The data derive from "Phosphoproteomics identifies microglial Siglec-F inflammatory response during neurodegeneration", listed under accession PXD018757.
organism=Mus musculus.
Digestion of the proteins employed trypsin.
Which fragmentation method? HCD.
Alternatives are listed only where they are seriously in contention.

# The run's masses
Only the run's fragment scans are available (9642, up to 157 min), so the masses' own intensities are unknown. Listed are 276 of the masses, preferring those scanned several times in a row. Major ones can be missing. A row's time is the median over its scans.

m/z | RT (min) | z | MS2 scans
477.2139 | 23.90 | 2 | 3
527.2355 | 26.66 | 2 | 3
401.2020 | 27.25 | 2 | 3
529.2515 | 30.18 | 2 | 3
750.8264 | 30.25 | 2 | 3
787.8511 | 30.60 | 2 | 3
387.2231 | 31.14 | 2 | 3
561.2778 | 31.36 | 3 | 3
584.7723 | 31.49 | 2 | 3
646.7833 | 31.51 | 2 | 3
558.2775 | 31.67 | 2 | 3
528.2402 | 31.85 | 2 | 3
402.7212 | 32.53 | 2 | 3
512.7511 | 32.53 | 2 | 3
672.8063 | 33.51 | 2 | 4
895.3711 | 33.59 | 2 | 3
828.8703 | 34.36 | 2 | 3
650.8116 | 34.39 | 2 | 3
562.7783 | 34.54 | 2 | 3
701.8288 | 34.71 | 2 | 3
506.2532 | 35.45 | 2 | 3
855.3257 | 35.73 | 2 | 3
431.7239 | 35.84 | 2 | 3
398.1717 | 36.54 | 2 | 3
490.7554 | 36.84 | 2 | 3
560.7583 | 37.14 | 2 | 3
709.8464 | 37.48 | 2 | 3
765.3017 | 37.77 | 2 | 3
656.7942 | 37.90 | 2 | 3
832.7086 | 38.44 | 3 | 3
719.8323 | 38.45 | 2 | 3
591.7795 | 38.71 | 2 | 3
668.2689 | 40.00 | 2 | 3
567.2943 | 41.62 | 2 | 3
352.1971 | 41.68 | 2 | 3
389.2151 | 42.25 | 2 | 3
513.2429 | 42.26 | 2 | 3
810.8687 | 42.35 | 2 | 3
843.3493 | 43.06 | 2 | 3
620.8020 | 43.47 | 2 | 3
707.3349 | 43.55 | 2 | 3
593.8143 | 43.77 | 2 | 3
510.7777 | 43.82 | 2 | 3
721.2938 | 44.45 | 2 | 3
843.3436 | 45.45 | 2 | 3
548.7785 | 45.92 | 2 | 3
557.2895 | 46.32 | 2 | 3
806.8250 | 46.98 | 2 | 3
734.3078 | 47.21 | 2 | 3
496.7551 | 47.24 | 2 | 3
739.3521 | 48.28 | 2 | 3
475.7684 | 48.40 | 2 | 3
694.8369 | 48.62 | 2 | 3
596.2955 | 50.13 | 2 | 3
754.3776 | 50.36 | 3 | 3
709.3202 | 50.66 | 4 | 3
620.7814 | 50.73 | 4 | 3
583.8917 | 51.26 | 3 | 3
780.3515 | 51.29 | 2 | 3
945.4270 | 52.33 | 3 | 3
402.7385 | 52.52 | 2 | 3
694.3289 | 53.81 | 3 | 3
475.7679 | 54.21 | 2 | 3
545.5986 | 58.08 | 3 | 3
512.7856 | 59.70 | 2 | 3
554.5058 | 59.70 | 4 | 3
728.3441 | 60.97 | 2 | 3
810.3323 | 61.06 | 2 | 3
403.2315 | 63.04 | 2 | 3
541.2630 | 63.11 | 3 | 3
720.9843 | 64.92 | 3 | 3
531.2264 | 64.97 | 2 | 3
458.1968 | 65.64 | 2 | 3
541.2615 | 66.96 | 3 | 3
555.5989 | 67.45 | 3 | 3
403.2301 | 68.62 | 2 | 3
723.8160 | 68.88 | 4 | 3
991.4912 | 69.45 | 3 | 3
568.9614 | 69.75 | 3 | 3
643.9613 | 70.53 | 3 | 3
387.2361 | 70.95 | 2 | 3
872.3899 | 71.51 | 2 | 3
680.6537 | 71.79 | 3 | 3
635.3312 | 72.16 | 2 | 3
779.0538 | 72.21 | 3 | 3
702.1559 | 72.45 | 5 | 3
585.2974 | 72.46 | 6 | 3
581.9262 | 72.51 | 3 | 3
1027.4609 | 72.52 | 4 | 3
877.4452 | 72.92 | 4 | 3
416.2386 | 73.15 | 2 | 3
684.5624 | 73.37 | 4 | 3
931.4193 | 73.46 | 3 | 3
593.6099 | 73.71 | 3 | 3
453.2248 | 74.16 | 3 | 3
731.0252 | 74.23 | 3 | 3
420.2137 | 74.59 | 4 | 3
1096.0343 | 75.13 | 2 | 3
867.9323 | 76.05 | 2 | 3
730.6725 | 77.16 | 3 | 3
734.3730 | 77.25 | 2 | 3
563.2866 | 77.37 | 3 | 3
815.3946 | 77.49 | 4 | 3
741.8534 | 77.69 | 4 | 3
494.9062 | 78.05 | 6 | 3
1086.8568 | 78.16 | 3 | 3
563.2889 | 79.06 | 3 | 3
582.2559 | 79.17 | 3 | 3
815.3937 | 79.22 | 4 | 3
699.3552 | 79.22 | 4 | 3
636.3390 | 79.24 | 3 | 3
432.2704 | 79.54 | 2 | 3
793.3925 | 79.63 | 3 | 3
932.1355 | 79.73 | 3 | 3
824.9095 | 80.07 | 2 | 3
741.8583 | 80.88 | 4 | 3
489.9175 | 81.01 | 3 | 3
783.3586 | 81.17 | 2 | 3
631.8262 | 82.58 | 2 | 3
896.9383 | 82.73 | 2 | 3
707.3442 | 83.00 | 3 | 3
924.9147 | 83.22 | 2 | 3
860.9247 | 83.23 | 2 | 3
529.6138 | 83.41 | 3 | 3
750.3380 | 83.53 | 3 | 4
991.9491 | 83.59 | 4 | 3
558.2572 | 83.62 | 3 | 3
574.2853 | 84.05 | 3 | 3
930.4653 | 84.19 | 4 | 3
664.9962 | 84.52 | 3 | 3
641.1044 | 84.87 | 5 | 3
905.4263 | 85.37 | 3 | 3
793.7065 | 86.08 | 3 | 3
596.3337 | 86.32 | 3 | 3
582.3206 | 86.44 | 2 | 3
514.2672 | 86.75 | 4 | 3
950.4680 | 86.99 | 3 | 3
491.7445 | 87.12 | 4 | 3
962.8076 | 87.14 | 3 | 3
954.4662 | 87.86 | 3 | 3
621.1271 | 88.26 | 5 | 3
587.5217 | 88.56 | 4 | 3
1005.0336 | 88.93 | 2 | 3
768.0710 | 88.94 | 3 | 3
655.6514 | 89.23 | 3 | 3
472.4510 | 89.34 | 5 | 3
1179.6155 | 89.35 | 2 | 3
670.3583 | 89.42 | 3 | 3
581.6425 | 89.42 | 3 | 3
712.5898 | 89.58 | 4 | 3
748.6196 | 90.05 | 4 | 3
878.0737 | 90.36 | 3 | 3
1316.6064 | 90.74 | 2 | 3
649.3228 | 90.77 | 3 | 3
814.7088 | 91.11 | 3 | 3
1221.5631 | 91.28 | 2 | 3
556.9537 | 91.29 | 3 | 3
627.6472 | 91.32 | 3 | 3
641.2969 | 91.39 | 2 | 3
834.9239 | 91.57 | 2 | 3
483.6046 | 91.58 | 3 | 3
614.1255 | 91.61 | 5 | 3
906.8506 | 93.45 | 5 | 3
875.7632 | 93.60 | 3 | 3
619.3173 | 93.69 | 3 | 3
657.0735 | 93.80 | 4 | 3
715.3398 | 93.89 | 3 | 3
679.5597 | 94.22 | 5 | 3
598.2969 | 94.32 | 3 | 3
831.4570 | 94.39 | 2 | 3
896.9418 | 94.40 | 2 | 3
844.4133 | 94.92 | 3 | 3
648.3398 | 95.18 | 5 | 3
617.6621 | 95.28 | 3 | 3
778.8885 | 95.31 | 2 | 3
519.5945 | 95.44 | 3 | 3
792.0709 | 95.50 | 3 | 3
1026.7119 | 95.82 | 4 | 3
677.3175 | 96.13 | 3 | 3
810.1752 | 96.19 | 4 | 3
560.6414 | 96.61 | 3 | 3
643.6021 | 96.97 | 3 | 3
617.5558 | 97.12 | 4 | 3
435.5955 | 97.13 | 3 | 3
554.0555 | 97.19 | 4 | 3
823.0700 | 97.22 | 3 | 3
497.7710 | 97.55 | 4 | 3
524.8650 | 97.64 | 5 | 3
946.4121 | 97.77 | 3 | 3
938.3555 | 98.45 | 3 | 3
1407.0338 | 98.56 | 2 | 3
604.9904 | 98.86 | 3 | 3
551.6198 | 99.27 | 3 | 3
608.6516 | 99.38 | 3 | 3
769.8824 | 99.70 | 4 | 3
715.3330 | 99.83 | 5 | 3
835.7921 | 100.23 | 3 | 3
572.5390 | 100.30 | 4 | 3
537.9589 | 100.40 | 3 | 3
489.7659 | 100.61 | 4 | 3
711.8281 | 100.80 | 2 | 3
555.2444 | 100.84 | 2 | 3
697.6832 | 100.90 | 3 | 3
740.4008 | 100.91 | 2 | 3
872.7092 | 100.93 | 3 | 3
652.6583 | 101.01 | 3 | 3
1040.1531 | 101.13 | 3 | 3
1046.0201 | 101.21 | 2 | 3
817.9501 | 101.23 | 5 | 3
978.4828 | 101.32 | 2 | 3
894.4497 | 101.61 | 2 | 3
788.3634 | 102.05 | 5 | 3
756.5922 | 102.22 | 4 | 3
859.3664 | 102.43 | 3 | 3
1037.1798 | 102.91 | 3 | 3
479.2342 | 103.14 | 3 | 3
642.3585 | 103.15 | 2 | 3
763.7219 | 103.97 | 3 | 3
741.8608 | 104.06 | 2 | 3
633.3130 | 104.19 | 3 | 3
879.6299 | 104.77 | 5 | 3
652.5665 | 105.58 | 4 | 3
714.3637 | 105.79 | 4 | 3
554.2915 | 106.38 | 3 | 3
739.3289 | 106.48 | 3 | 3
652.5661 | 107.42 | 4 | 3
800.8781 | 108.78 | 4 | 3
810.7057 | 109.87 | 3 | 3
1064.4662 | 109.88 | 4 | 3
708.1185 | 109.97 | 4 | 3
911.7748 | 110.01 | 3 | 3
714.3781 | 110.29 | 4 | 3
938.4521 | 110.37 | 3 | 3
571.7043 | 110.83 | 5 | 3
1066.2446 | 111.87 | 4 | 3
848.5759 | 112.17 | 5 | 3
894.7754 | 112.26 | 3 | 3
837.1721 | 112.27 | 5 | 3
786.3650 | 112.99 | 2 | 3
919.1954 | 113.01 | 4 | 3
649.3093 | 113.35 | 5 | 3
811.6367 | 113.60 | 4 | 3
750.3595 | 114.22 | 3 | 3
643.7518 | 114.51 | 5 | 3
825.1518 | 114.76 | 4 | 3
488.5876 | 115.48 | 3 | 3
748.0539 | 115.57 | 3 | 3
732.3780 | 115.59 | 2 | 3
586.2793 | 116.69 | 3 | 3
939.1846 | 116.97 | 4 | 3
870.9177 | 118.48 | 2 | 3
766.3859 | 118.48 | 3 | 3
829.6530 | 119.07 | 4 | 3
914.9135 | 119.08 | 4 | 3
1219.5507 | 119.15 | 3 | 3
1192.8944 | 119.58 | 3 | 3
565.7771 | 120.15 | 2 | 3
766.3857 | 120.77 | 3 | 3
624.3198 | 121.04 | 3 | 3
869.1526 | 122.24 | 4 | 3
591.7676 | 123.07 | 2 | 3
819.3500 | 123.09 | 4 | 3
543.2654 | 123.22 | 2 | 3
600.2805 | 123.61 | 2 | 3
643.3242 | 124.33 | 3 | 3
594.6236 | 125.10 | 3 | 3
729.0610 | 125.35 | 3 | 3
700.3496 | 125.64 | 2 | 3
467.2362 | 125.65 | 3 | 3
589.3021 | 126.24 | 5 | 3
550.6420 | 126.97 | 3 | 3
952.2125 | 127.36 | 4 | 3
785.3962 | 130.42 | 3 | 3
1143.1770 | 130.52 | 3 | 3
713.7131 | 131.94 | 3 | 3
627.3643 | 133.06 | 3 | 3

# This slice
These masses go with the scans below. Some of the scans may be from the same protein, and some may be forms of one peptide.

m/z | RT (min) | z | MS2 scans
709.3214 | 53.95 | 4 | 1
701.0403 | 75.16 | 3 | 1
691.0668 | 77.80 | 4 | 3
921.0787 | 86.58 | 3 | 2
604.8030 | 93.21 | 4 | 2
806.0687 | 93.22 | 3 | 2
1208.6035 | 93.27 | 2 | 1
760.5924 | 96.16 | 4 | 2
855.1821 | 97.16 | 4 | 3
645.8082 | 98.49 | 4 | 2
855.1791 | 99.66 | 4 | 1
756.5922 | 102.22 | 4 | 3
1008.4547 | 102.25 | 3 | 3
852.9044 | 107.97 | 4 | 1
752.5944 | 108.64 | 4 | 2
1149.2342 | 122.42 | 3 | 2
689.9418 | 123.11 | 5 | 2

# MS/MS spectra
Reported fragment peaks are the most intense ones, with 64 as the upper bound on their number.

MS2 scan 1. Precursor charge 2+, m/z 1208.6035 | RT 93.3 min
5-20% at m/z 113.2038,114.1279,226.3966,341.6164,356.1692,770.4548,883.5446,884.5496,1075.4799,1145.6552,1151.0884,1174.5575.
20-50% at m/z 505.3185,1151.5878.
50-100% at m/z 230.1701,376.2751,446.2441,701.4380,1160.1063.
Putative peptide: (+229.16)-TDTGENNNVFNLS(+79.97)PVEK(+229.16), 0.90
Protein: Membrane-associated phosphatidylinositol transfer protein 2 (Pitpnm2, Q6ZPQ6)
Ion assignments: {"tag ion": 230.1701, "y1": 376.2751, "b2": 446.2441, "y2": 505.3185, "y4": 701.4380, "y5-H3PO4": 770.4548, "y6-H3PO4": 883.5446, "y6-H3PO4 isotope": 884.5496, "b8": 1075.4799, "b9": 1174.5575}

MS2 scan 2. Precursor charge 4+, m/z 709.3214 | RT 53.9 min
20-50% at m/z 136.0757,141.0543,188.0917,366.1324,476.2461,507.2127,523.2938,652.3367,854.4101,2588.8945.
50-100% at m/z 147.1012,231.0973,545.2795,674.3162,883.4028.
Putative peptide: (+229.16)-EGEEPTVYS(+79.97)DDEEPK(+229.16)DETAR, 0.85; something unlisted, 0.15
Protein: Membrane-associated progesterone receptor component 1 (Pgrmc1, O55022)
Ion assignments: {"Y immonium": 136.0757, "ET internal": 231.0973, "y4": 476.2461, "y7 2+": 523.2938, "b3": 545.2795, "y9 2+": 652.3367, "b4": 674.3162, "b6-H2O": 854.4101, "y13-H3PO4 2+": 883.4028}

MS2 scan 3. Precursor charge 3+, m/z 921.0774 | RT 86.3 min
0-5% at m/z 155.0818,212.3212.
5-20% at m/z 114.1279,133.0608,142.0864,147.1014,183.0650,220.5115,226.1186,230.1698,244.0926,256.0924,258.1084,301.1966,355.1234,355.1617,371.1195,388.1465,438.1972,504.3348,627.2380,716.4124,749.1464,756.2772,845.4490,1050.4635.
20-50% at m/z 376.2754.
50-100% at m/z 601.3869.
Putative peptide: (+42.01)-VYEAS(+79.97)EETVIEEEHVT(+79.97)LPQK(+229.16), 0.20; (+42.01)-VYEASEET(+79.97)VIEEEHVT(+79.97)LPQK(+229.16), 0.10; (+42.01)-VYEAS(+79.97)EET(+79.97)VIEEEHVTLPQK(+229.16), 0.10; (+42.01)-VY(+79.97)EASEETVIEEEHVT(+79.97)LPQK(+229.16), 0.05; something unlisted, 0.55
The peaks do not settle the modification site.
Protein: Titin (Ttn, A0A087WRP0), if the peptide is right
Ion assignments for the leading candidate: {"b1": 142.0864, "PQ internal": 226.1186, "tag ion": 230.1698, "y3 2+": 301.1966, "y1": 376.2754, "y2": 504.3348, "y3": 601.3869}

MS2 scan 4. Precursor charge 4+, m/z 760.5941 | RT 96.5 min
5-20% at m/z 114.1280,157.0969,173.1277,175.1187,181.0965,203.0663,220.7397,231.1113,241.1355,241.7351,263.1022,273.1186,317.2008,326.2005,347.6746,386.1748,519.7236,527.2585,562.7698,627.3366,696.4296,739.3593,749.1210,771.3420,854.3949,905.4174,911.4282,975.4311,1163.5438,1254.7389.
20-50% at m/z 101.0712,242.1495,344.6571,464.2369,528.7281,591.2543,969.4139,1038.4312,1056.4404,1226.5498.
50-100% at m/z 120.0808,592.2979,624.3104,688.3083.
Putative peptide: (+229.16)-SM(+15.99)QFDDSIGVLQANSQGFT(+79.97)PPGM(+15.99)DR, 0.99
Protein: Calcium-activated potassium channel subunit alpha-1 (Kcnma1, Q08460)
Ion assignments: {"Q immonium": 101.0712, "F immonium": 120.0808, "GV internal": 157.0969, "y1": 175.1187, "DS internal": 203.0663, "LQ internal": 242.1495, "FD internal": 263.1022, "y2-NH3": 273.1186, "b1": 317.2008, "y6 2+": 344.6571, "y7-H3PO4 2+": 386.1748, "b2": 464.2369, "y5-CH4SO": 527.2585, "y5": 591.2543, "b3": 592.2979, "y6-CH4SO": 624.3104, "y6": 688.3083, "b4": 739.3593, "y7-H3PO4": 771.3420, "b5": 854.3949, "b6-CH4SO": 905.4174, "b6": 969.4139, "y9-H3PO4": 975.4311, "b7-H2O": 1038.4312, "b7": 1056.4404, "b9": 1226.5498}

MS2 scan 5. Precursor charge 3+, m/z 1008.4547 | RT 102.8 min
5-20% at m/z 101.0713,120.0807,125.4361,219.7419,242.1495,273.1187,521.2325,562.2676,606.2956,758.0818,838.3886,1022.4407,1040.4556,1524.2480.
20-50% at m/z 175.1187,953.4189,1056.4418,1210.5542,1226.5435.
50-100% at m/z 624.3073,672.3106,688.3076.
Against scan 4, the neutral mass is about 16.01 Da lighter. Shared peaks include scan 4's y1 and y6. Moved by the same mass: that scan's b5 to 838.3886, b6 to 953.4189, b7 to 1040.4556, b9 to 1210.5542.
Putative peptide: (+229.16)-SMQFDDSIGVLQANSQGFT(+79.97)PPGM(+15.99)DR, 0.70; (+229.16)-SMQFDDSIGVLQANS(+79.97)QGFTPPGM(+15.99)DR, 0.20
The peaks do not settle the modification site.
Protein: Calcium-activated potassium channel subunit alpha-1 (Kcnma1, Q08460)
Ion assignments for the leading candidate: {"Q immonium": 101.0713, "F immonium": 120.0807, "y1": 175.1187, "LQ internal": 242.1495, "y2-NH3": 273.1187, "y6-CH4SO": 624.3073, "y6": 688.3076, "b5": 838.3886, "b6": 953.4189, "b7-H2O": 1022.4407, "b7": 1040.4556, "b9": 1210.5542}

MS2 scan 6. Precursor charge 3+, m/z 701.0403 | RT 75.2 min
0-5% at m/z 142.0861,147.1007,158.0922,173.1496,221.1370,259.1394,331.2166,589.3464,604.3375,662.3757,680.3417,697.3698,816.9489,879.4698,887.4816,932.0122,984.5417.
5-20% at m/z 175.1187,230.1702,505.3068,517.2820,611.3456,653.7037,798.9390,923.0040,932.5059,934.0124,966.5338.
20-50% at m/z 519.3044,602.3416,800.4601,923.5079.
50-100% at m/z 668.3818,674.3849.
Putative peptide: (+229.16)-TGEYK(+229.16)PS(+79.97)PVNTLTR, 0.99
Protein: Protocadherin 7 (Pcdh7, A0A0A6YY83)
Ion assignments: {"y1-NH3": 158.0922, "y1": 175.1187, "tag ion": 230.1702, "y2-NH3": 259.1394, "b1": 331.2166, "b3": 517.2820, "b5 2+": 519.3044, "b7-H3PO4 2+": 602.3416, "y5": 604.3375, "parent-H3PO4 3+": 668.3818, "b4": 680.3417, "y7": 800.4601, "y9-H3PO4": 966.5338}

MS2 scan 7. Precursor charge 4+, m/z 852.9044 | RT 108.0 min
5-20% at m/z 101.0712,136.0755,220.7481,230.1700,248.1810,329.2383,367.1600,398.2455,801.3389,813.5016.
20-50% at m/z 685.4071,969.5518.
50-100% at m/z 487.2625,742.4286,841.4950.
Putative peptide: no confident match

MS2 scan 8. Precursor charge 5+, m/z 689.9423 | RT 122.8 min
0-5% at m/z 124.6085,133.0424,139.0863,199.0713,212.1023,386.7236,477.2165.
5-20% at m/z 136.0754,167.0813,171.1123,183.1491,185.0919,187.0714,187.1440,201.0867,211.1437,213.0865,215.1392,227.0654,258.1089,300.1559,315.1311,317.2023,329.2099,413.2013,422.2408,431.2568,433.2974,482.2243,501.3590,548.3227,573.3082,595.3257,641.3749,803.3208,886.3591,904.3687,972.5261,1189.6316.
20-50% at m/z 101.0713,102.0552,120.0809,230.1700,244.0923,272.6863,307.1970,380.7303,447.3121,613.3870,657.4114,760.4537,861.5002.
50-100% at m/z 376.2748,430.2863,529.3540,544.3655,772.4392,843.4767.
Putative peptide: (+229.16)-SLVQDAPLSDC(+57.02)TETIEGLAEQTFS(+79.97)PAK(+229.16), 0.99
Protein: Alpha-adducin (Add1, E9Q1K3)
Ion assignments: {"Q immonium": 101.0713, "E immonium": 102.0552, "F immonium": 120.0809, "C(cam) immonium": 133.0424, "GL internal": 171.1123, "PL-CO internal": 183.1491, "DA internal": 187.0714, "TI-CO internal": 187.1440, "AE internal": 201.0867, "PL internal": 211.1437, "TI internal": 215.1392, "tag ion": 230.1700, "QD internal": 244.0923, "EQ internal": 258.1089, "y3 2+": 272.6863, "IEG internal": 300.1559, "y4-H3PO4 2+": 307.1970, "QDA internal": 315.1311, "b1": 317.2023, "y1": 376.2748, "y5-H3PO4 2+": 380.7303, "PLSD internal": 413.2013, "b2": 430.2863, "y6-H3PO4 2+": 431.2568, "y2": 447.3121, "a3": 501.3590, "b3": 529.3540, "y3": 544.3655, "y9-H3PO4 2+": 595.3257, "y4-H3PO4": 613.3870, "b4": 657.4114, "y5-H3PO4": 760.4537, "b5": 772.4392, "b6": 843.4767, "y6-H3PO4": 861.5002, "y9-H3PO4": 1189.6316}

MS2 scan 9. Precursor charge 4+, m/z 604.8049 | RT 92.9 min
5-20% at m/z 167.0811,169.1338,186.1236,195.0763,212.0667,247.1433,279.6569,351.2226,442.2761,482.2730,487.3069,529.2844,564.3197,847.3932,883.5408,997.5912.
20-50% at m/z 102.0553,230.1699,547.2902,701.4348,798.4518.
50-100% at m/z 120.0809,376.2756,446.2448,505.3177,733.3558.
The same neutral mass as scan 1, at another charge and at about the same time. Shared peaks include scan 1's b2, y1, y2 and y4.
Putative peptide: (+229.16)-TDTGENNNVFNLS(+79.97)PVEK(+229.16), 0.90
Protein: Membrane-associated phosphatidylinositol transfer protein 2 (Pitpnm2, Q6ZPQ6)
Ion assignments: {"E immonium": 102.0553, "F immonium": 120.0809, "tag ion": 230.1699, "VF internal": 247.1433, "y4 2+": 351.2226, "y1": 376.2756, "y6-H3PO4 2+": 442.2761, "b2": 446.2448, "y2-H2O": 487.3069, "y2": 505.3177, "b3-H2O": 529.2844, "b3": 547.2902, "y4": 701.4348, "b5": 733.3558, "b6": 847.3932, "y6-H3PO4": 883.5408, "y7-H3PO4": 997.5912}

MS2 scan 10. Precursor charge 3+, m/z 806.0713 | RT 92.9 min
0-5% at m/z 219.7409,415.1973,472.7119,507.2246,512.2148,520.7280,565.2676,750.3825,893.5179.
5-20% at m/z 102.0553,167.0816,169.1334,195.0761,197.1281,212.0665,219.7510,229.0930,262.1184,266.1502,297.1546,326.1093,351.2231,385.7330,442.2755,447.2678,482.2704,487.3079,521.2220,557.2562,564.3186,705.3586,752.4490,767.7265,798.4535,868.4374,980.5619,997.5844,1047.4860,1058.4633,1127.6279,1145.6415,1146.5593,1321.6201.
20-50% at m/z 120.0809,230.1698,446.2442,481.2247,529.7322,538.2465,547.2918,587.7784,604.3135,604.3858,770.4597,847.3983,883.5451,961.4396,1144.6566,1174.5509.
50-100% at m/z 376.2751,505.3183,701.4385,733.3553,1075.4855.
The same neutral mass as scan 1, in a different charge state and at about the same time. The peaks in common include scan 1's b2, b8, b9, y1, y2 and y4.
Putative peptide: (+229.16)-TDTGENNNVFNLS(+79.97)PVEK(+229.16), 0.90
Protein: Membrane-associated phosphatidylinositol transfer protein 2 (Pitpnm2, Q6ZPQ6)
Ion assignments: {"E immonium": 102.0553, "F immonium": 120.0809, "PV-CO internal": 169.1334, "PV internal": 197.1281, "NN internal": 229.0930, "tag ion": 230.1698, "FN internal": 262.1184, "y4 2+": 351.2231, "y1": 376.2751, "y5-H3PO4 2+": 385.7330, "y6-H3PO4 2+": 442.2755, "b2": 446.2442, "y2-H2O": 487.3079, "y2": 505.3183, "b3": 547.2918, "b4": 604.3135, "y3": 604.3858, "y4": 701.4385, "a5": 705.3586, "b5": 733.3553, "y5-H3PO4": 770.4597, "b6": 847.3983, "y5": 868.4374, "y6-H3PO4": 883.5451, "b7": 961.4396, "y7-H3PO4": 997.5844, "a8": 1047.4860, "b8-NH3": 1058.4633, "b8": 1075.4855, "y8-H3PO4": 1144.6566, "a9": 1146.5593, "b9": 1174.5509, "b10": 1321.6201}

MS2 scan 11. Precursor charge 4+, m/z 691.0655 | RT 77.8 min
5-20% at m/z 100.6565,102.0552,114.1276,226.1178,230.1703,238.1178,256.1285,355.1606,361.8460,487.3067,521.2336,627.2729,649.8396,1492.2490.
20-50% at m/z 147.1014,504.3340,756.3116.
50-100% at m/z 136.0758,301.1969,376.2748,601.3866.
Putative peptide: (+42.01)-VYEAS(+79.97)EET(+79.97)VIEEEHVTLPQK(+229.16), 0.15; (+42.01)-VYEAS(+79.97)EETVIEEEHVT(+79.97)LPQK(+229.16), 0.15; (+42.01)-VY(+79.97)EAS(+79.97)EETVIEEEHVTLPQK(+229.16), 0.10; (+42.01)-VYEASEET(+79.97)VIEEEHVT(+79.97)LPQK(+229.16), 0.05; something unlisted, 0.55
The peaks do not settle the modification site.
Protein: Titin (Ttn, A0A087WRP0), if the peptide is right
Ion assignments for the leading candidate: {"E immonium": 102.0552, "Y immonium": 136.0758, "PQ internal": 226.1178, "tag ion": 230.1703, "y3 2+": 301.1969, "y1": 376.2748, "y2-NH3": 487.3067, "y2": 504.3340, "y3": 601.3866}

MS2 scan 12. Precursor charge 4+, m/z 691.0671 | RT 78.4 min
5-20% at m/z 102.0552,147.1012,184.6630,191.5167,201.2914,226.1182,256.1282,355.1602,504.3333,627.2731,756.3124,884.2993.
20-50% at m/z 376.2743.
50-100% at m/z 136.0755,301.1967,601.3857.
Putative peptide: (+42.01)-VYEAS(+79.97)EET(+79.97)VIEEEHVTLPQK(+229.16), 0.15; (+42.01)-VYEAS(+79.97)EETVIEEEHVT(+79.97)LPQK(+229.16), 0.15; (+42.01)-VY(+79.97)EAS(+79.97)EETVIEEEHVTLPQK(+229.16), 0.10; (+42.01)-VYEASEET(+79.97)VIEEEHVT(+79.97)LPQK(+229.16), 0.10; something unlisted, 0.50
The peaks do not settle the modification site.
Protein: Titin (Ttn, A0A087WRP0), if the peptide is right
Ion assignments for the leading candidate: {"E immonium": 102.0552, "Y immonium": 136.0755, "PQ internal": 226.1182, "y3 2+": 301.1967, "y1": 376.2743, "y2": 504.3333, "y3": 601.3857}

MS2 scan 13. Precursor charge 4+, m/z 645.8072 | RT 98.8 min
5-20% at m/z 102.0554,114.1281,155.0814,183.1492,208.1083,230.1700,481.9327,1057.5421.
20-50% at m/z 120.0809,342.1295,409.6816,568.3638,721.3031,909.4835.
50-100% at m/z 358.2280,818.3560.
Putative peptide: (+229.16)-QPLPDEFLSS(+79.97)PLEPGAC(+57.02)NGSR, 0.75; (+229.16)-QPLPDEFLS(+79.97)SPLEPGAC(+57.02)NGSR, 0.15
The peaks do not settle the modification site.
Protein: Ubiquitin carboxyl-terminal hydrolase 4 (Usp4, P35123)
Ion assignments for the leading candidate: {"E immonium": 102.0554, "F immonium": 120.0809, "PG internal": 155.0814, "y4-H2O 2+": 208.1083, "tag ion": 230.1700, "PDE internal": 342.1295, "b1": 358.2280, "y8 2+": 409.6816, "b3": 568.3638, "y7": 721.3031, "y8": 818.3560, "b6": 909.4835}

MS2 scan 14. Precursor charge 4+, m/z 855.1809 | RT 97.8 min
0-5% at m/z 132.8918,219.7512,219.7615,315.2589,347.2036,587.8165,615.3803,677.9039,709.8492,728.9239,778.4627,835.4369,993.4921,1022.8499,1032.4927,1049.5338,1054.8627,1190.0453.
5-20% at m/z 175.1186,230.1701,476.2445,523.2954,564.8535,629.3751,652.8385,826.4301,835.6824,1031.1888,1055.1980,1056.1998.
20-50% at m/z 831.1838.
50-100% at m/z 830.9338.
Putative peptide: (+229.16)-LLK(+229.16)EGEEPTVY(+79.97)SDDEEPK(+229.16)DETAR, 0.45; (+229.16)-LLK(+229.16)EGEEPTVYS(+79.97)DDEEPK(+229.16)DETAR, 0.25; (+229.16)-LLK(+229.16)EGEEPT(+79.97)VYSDDEEPK(+229.16)DETAR, 0.15
The peaks do not settle the modification site.
Protein: Membrane-associated progesterone receptor component 1 (Pgrmc1, O55022)
Ion assignments for the leading candidate: {"y1": 175.1186, "tag ion": 230.1701, "a1": 315.2589, "y3": 347.2036, "y4": 476.2445, "y7 2+": 523.2954, "b6 2+": 564.8535, "y8 2+": 587.8165, "b7 2+": 629.3751, "b8 2+": 677.9039, "y10 2+": 709.8492}

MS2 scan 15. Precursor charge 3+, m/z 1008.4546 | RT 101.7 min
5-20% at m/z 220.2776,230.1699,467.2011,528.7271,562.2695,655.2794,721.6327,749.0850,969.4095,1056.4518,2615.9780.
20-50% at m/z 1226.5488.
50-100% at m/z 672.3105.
Putative peptide: (+229.16)-SM(+15.99)QFDDSIGVLQANSQGFT(+79.97)PPGMDR, 0.35; (+229.16)-SM(+15.99)QFDDSIGVLQANS(+79.97)QGFTPPGMDR, 0.25; something unlisted, 0.40
The peaks do not settle the modification site.
Protein: Calcium-activated potassium channel subunit alpha-1 (Kcnma1, Q08460), if the peptide is right
Ion assignments for the leading candidate: {"tag ion": 230.1699, "y6-NH3": 655.2794, "y6": 672.3105, "b6": 969.4095, "b7": 1056.4518, "b9": 1226.5488}

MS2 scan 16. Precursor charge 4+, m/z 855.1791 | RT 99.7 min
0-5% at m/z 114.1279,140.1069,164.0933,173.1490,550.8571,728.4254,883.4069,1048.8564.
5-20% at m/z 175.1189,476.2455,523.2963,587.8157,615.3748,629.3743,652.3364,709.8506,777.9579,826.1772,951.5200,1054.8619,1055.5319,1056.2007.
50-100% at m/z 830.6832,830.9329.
Relative to scan 2, this peptide measures about 583.43 Da heavier. Recurring here: scan 2's y4, y7 2+ and y9 2+.
Putative peptide: (+229.16)-LLK(+229.16)EGEEPTVYS(+79.97)DDEEPK(+229.16)DETAR, 0.75; (+229.16)-LLK(+229.16)EGEEPTVY(+79.97)SDDEEPK(+229.16)DETAR, 0.15
The peaks do not settle the modification site.
Protein: Membrane-associated progesterone receptor component 1 (Pgrmc1, O55022)
Ion assignments for the leading candidate: {"y1": 175.1189, "y4": 476.2455, "y7 2+": 523.2963, "y8 2+": 587.8157, "b7 2+": 629.3743, "y9 2+": 652.3364, "y10 2+": 709.8506, "b9 2+": 728.4254, "b10 2+": 777.9579, "parent-H3PO4 4+": 830.6832, "parent-H3PO4 4+ isotope": 830.9329, "y13-H3PO4 2+": 883.4069, "b13-H3PO4 2+": 951.5200}

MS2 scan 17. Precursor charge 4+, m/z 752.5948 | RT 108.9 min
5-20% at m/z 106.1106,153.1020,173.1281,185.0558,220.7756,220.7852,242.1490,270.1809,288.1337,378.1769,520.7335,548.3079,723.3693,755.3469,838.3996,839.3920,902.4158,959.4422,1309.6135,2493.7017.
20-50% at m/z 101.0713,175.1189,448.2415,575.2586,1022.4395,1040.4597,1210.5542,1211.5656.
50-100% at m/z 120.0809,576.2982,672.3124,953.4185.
Putative peptide: (+229.16)-SMQFDDSIGVLQANSQGFT(+79.97)PPGMDR, 0.99
Protein: Calcium-activated potassium channel subunit alpha-1 (Kcnma1, Q08460)
Ion assignments: {"Q immonium": 101.0713, "F immonium": 120.0809, "y1": 175.1189, "LQ internal": 242.1490, "IGV internal": 270.1809, "y5 2+": 288.1337, "y7-H3PO4 2+": 378.1769, "b2": 448.2415, "a3": 548.3079, "y5": 575.2586, "b3": 576.2982, "y6": 672.3124, "b4": 723.3693, "y7-H3PO4": 755.3469, "b5": 838.3996, "y8-H3PO4": 902.4158, "b6": 953.4185, "y9-H3PO4": 959.4422, "b7-H2O": 1022.4395, "b7": 1040.4597, "b9": 1210.5542, "b9 isotope": 1211.5656, "b10": 1309.6135}

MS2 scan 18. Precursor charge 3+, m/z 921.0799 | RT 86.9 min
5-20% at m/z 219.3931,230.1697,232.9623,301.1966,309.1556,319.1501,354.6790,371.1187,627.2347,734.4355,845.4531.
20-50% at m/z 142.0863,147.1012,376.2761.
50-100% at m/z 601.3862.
Putative peptide: (+42.01)-VYEAS(+79.97)EET(+79.97)VIEEEHVTLPQK(+229.16), 0.15; (+42.01)-VYEAS(+79.97)EETVIEEEHVT(+79.97)LPQK(+229.16), 0.15; (+42.01)-VYEASEET(+79.97)VIEEEHVT(+79.97)LPQK(+229.16), 0.10; (+42.01)-VY(+79.97)EAS(+79.97)EETVIEEEHVTLPQK(+229.16), 0.10; something unlisted, 0.50
The peaks do not settle the modification site.
Protein: Titin (Ttn, A0A087WRP0), if the peptide is right
Ion assignments for the leading candidate: {"b1": 142.0863, "tag ion": 230.1697, "y3 2+": 301.1966, "y1": 376.2761, "y3": 601.3862}

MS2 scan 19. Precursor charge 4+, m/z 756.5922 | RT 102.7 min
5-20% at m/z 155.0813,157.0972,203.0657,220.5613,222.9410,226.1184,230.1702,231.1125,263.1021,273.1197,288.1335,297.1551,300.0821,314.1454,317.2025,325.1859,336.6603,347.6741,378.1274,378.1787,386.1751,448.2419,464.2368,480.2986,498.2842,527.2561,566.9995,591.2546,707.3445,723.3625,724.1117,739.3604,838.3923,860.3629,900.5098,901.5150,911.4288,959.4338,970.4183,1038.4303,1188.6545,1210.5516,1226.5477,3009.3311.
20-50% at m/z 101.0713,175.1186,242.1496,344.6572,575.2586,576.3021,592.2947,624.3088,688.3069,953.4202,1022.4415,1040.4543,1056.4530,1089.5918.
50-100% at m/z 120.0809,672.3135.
Against scan 4, the neutral mass is about 16.01 Da lighter. The peaks in common include scan 4's b1, y1, y5, y6 and y6 2+. Shifted by that mass: that scan's b3 to 576.3021, b4 to 723.3625, b5 to 838.3923, b6 to 953.4202, b7 to 1040.4543.
Putative peptide: (+229.16)-SMQFDDSIGVLQANSQGFT(+79.97)PPGM(+15.99)DR, 0.95; (+229.16)-SMQFDDSIGVLQANS(+79.97)QGFTPPGM(+15.99)DR, 0.05
The peaks do not settle the modification site.
Protein: Calcium-activated potassium channel subunit alpha-1 (Kcnma1, Q08460)
Ion assignments for the leading candidate: {"Q immonium": 101.0713, "F immonium": 120.0809, "y1": 175.1186, "tag ion": 230.1702, "y2-NH3": 273.1197, "QAN internal": 314.1454, "b1": 317.2025, "y6 2+": 344.6572, "FDD internal": 378.1274, "y7-H3PO4 2+": 386.1751, "b2": 448.2419, "y5-CH4SO": 527.2561, "b3": 576.3021, "y5": 591.2546, "y6-CH4SO": 624.3088, "y6": 688.3069, "b4": 723.3625, "b5": 838.3923, "b6": 953.4202, "b7-H2O": 1022.4415, "b7": 1040.4543, "b9": 1210.5516}

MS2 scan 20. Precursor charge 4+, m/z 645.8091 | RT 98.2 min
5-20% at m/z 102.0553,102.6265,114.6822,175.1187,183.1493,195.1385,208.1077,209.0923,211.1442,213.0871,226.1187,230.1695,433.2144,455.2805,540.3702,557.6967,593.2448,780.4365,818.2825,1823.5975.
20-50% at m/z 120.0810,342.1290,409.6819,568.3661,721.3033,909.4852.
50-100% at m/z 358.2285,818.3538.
Putative peptide: (+229.16)-QPLPDEFLSS(+79.97)PLEPGAC(+57.02)NGSR, 0.80; (+229.16)-QPLPDEFLS(+79.97)SPLEPGAC(+57.02)NGSR, 0.20
The peaks do not settle the modification site.
Protein: Ubiquitin carboxyl-terminal hydrolase 4 (Usp4, P35123)
Ion assignments for the leading candidate: {"E immonium": 102.0553, "F immonium": 120.0810, "y1": 175.1187, "PL-CO internal": 183.1493, "y4-H2O 2+": 208.1077, "PL internal": 211.1442, "PD internal": 213.0871, "PGA internal": 226.1187, "tag ion": 230.1695, "PDE internal": 342.1290, "b1": 358.2285, "y8 2+": 409.6819, "y4": 433.2144, "b2": 455.2805, "a3": 540.3702, "b3": 568.3661, "y5": 593.2448, "y7": 721.3033, "b5": 780.4365, "y8": 818.3538, "b6": 909.4852}

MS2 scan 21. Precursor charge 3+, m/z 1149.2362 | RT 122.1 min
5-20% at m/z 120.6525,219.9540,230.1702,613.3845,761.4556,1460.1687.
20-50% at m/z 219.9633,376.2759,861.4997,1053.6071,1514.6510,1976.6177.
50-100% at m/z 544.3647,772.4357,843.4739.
Same neutral mass as scan 8, at another charge. Shared peaks include that scan's b5, b6, y1 and y3.
Putative peptide: (+229.16)-SLVQDAPLSDC(+57.02)TETIEGLAEQTFS(+79.97)PAK(+229.16), 0.90
Protein: Alpha-adducin (Add1, E9Q1K3)
Ion assignments: {"tag ion": 230.1702, "y1": 376.2759, "y3": 544.3647, "y4-H3PO4": 613.3845, "b5": 772.4357, "b6": 843.4739, "y6-H3PO4": 861.4997, "b8": 1053.6071}

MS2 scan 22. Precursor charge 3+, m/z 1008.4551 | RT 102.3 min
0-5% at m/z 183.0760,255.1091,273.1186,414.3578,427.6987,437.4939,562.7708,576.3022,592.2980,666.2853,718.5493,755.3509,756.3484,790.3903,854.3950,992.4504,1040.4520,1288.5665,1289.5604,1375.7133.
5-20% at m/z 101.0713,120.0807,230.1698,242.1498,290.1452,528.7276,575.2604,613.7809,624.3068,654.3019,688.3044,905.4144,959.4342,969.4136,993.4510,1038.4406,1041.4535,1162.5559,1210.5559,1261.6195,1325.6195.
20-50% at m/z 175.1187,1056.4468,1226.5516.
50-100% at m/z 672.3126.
Relative to scan 4, this peptide measures about 16.00 Da lighter. The peaks in common include that scan's b3, b5, b6, b7, b9 and y1. Moved by the same mass: that scan's y5 to 575.2604, y6 to 672.3126.
Putative peptide: (+229.16)-SM(+15.99)QFDDSIGVLQANSQGFT(+79.97)PPGMDR, 0.98
Protein: Calcium-activated potassium channel subunit alpha-1 (Kcnma1, Q08460)
Ion assignments: {"Q immonium": 101.0713, "F immonium": 120.0807, "y1": 175.1187, "tag ion": 230.1698, "LQ internal": 242.1498, "y2-NH3": 273.1186, "y2": 290.1452, "y5": 575.2604, "b3": 592.2980, "y6-H2O": 654.3019, "y6": 672.3126, "y7-H3PO4": 755.3509, "b5-CH4SO": 790.3903, "b5": 854.3950, "b6-CH4SO": 905.4144, "y9-H3PO4": 959.4342, "b6": 969.4136, "b7-CH4SO": 992.4504, "b7-H2O": 1038.4406, "b7": 1056.4468, "b9-CH4SO": 1162.5559, "b9": 1226.5516, "b10-CH4SO": 1261.6195, "y12-H3PO4": 1288.5665, "y12-H3PO4 isotope": 1289.5604, "b10": 1325.6195}

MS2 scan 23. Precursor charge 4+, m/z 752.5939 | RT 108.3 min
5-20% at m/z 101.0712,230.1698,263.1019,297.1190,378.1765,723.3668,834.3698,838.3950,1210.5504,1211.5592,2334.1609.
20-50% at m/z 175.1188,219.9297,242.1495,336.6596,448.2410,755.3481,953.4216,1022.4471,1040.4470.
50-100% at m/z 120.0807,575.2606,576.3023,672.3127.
The same precursor as scan 17. Recurring here: that scan's b4, b5, b6, b7, b9, y1, y5 and y6.
Putative peptide: (+229.16)-SMQFDDSIGVLQANSQGFT(+79.97)PPGMDR, 0.90
Protein: Calcium-activated potassium channel subunit alpha-1 (Kcnma1, Q08460)
Ion assignments: {"Q immonium": 101.0712, "F immonium": 120.0807, "y1": 175.1188, "tag ion": 230.1698, "LQ internal": 242.1495, "FD internal": 263.1019, "y6 2+": 336.6596, "y7-H3PO4 2+": 378.1765, "b2": 448.2410, "y5": 575.2606, "b3": 576.3023, "y6": 672.3127, "b4": 723.3668, "y7-H3PO4": 755.3481, "b5": 838.3950, "b6": 953.4216, "b7-H2O": 1022.4471, "b7": 1040.4470, "b9": 1210.5504, "b9 isotope": 1211.5592}

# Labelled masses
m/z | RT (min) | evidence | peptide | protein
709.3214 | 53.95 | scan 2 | (+229.16)-EGEEPTVYS(+79.97)DDEEPK(+229.16)DETAR | Pgrmc1
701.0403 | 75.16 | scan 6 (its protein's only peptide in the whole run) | (+229.16)-TGEYK(+229.16)PS(+79.97)PVNTLTR | Pcdh7 (rests on one peptide)
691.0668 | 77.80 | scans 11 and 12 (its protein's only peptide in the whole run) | (+42.01)-VYEAS(+79.97)EET(+79.97)VIEEEHVTLPQK(+229.16) (only a guess) | Ttn, if the peptide is right (rests on one peptide)
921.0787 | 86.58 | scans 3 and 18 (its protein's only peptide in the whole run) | (+42.01)-VYEAS(+79.97)EETVIEEEHVT(+79.97)LPQK(+229.16) (only a guess) | Ttn, if the peptide is right (rests on one peptide)
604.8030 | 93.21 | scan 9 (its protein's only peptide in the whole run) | (+229.16)-TDTGENNNVFNLS(+79.97)PVEK(+229.16) | Pitpnm2 (rests on one peptide)
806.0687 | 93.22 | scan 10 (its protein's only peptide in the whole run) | (+229.16)-TDTGENNNVFNLS(+79.97)PVEK(+229.16) | Pitpnm2 (rests on one peptide)
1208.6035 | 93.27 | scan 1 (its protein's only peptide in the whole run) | (+229.16)-TDTGENNNVFNLS(+79.97)PVEK(+229.16) | Pitpnm2 (rests on one peptide)
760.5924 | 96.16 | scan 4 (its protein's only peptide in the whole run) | (+229.16)-SM(+15.99)QFDDSIGVLQANSQGFT(+79.97)PPGM(+15.99)DR | Kcnma1 (rests on one peptide)
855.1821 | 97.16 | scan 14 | (+229.16)-LLK(+229.16)EGEEPTVY(+79.97)SDDEEPK(+229.16)DETAR (site uncertain) | Pgrmc1
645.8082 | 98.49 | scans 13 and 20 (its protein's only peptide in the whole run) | (+229.16)-QPLPDEFLSS(+79.97)PLEPGAC(+57.02)NGSR (site uncertain) | Usp4 (rests on one peptide)
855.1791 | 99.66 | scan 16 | (+229.16)-LLK(+229.16)EGEEPTVYS(+79.97)DDEEPK(+229.16)DETAR (site uncertain) | Pgrmc1
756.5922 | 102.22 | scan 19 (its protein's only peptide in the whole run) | (+229.16)-SMQFDDSIGVLQANSQGFT(+79.97)PPGM(+15.99)DR (site uncertain) | Kcnma1 (rests on one peptide)
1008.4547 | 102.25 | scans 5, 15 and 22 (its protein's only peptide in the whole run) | (+229.16)-SM(+15.99)QFDDSIGVLQANSQGFT(+79.97)PPGMDR | Kcnma1 (rests on one peptide)
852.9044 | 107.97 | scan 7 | unknown | -
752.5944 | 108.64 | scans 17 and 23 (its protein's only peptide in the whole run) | (+229.16)-SMQFDDSIGVLQANSQGFT(+79.97)PPGMDR | Kcnma1 (rests on one peptide)
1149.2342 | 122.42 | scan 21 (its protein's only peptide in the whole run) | (+229.16)-SLVQDAPLSDC(+57.02)TETIEGLAEQTFS(+79.97)PAK(+229.16) | Add1 (rests on one peptide)
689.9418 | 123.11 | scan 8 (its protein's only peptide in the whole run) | (+229.16)-SLVQDAPLSDC(+57.02)TETIEGLAEQTFS(+79.97)PAK(+229.16) | Add1 (rests on one peptide)

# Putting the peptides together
- Scans 2, 14 and 16: 2 peptides of Membrane-associated progesterone receptor component 1 (Pgrmc1, O55022). These scans cover residues 170-192 of its 195 residues.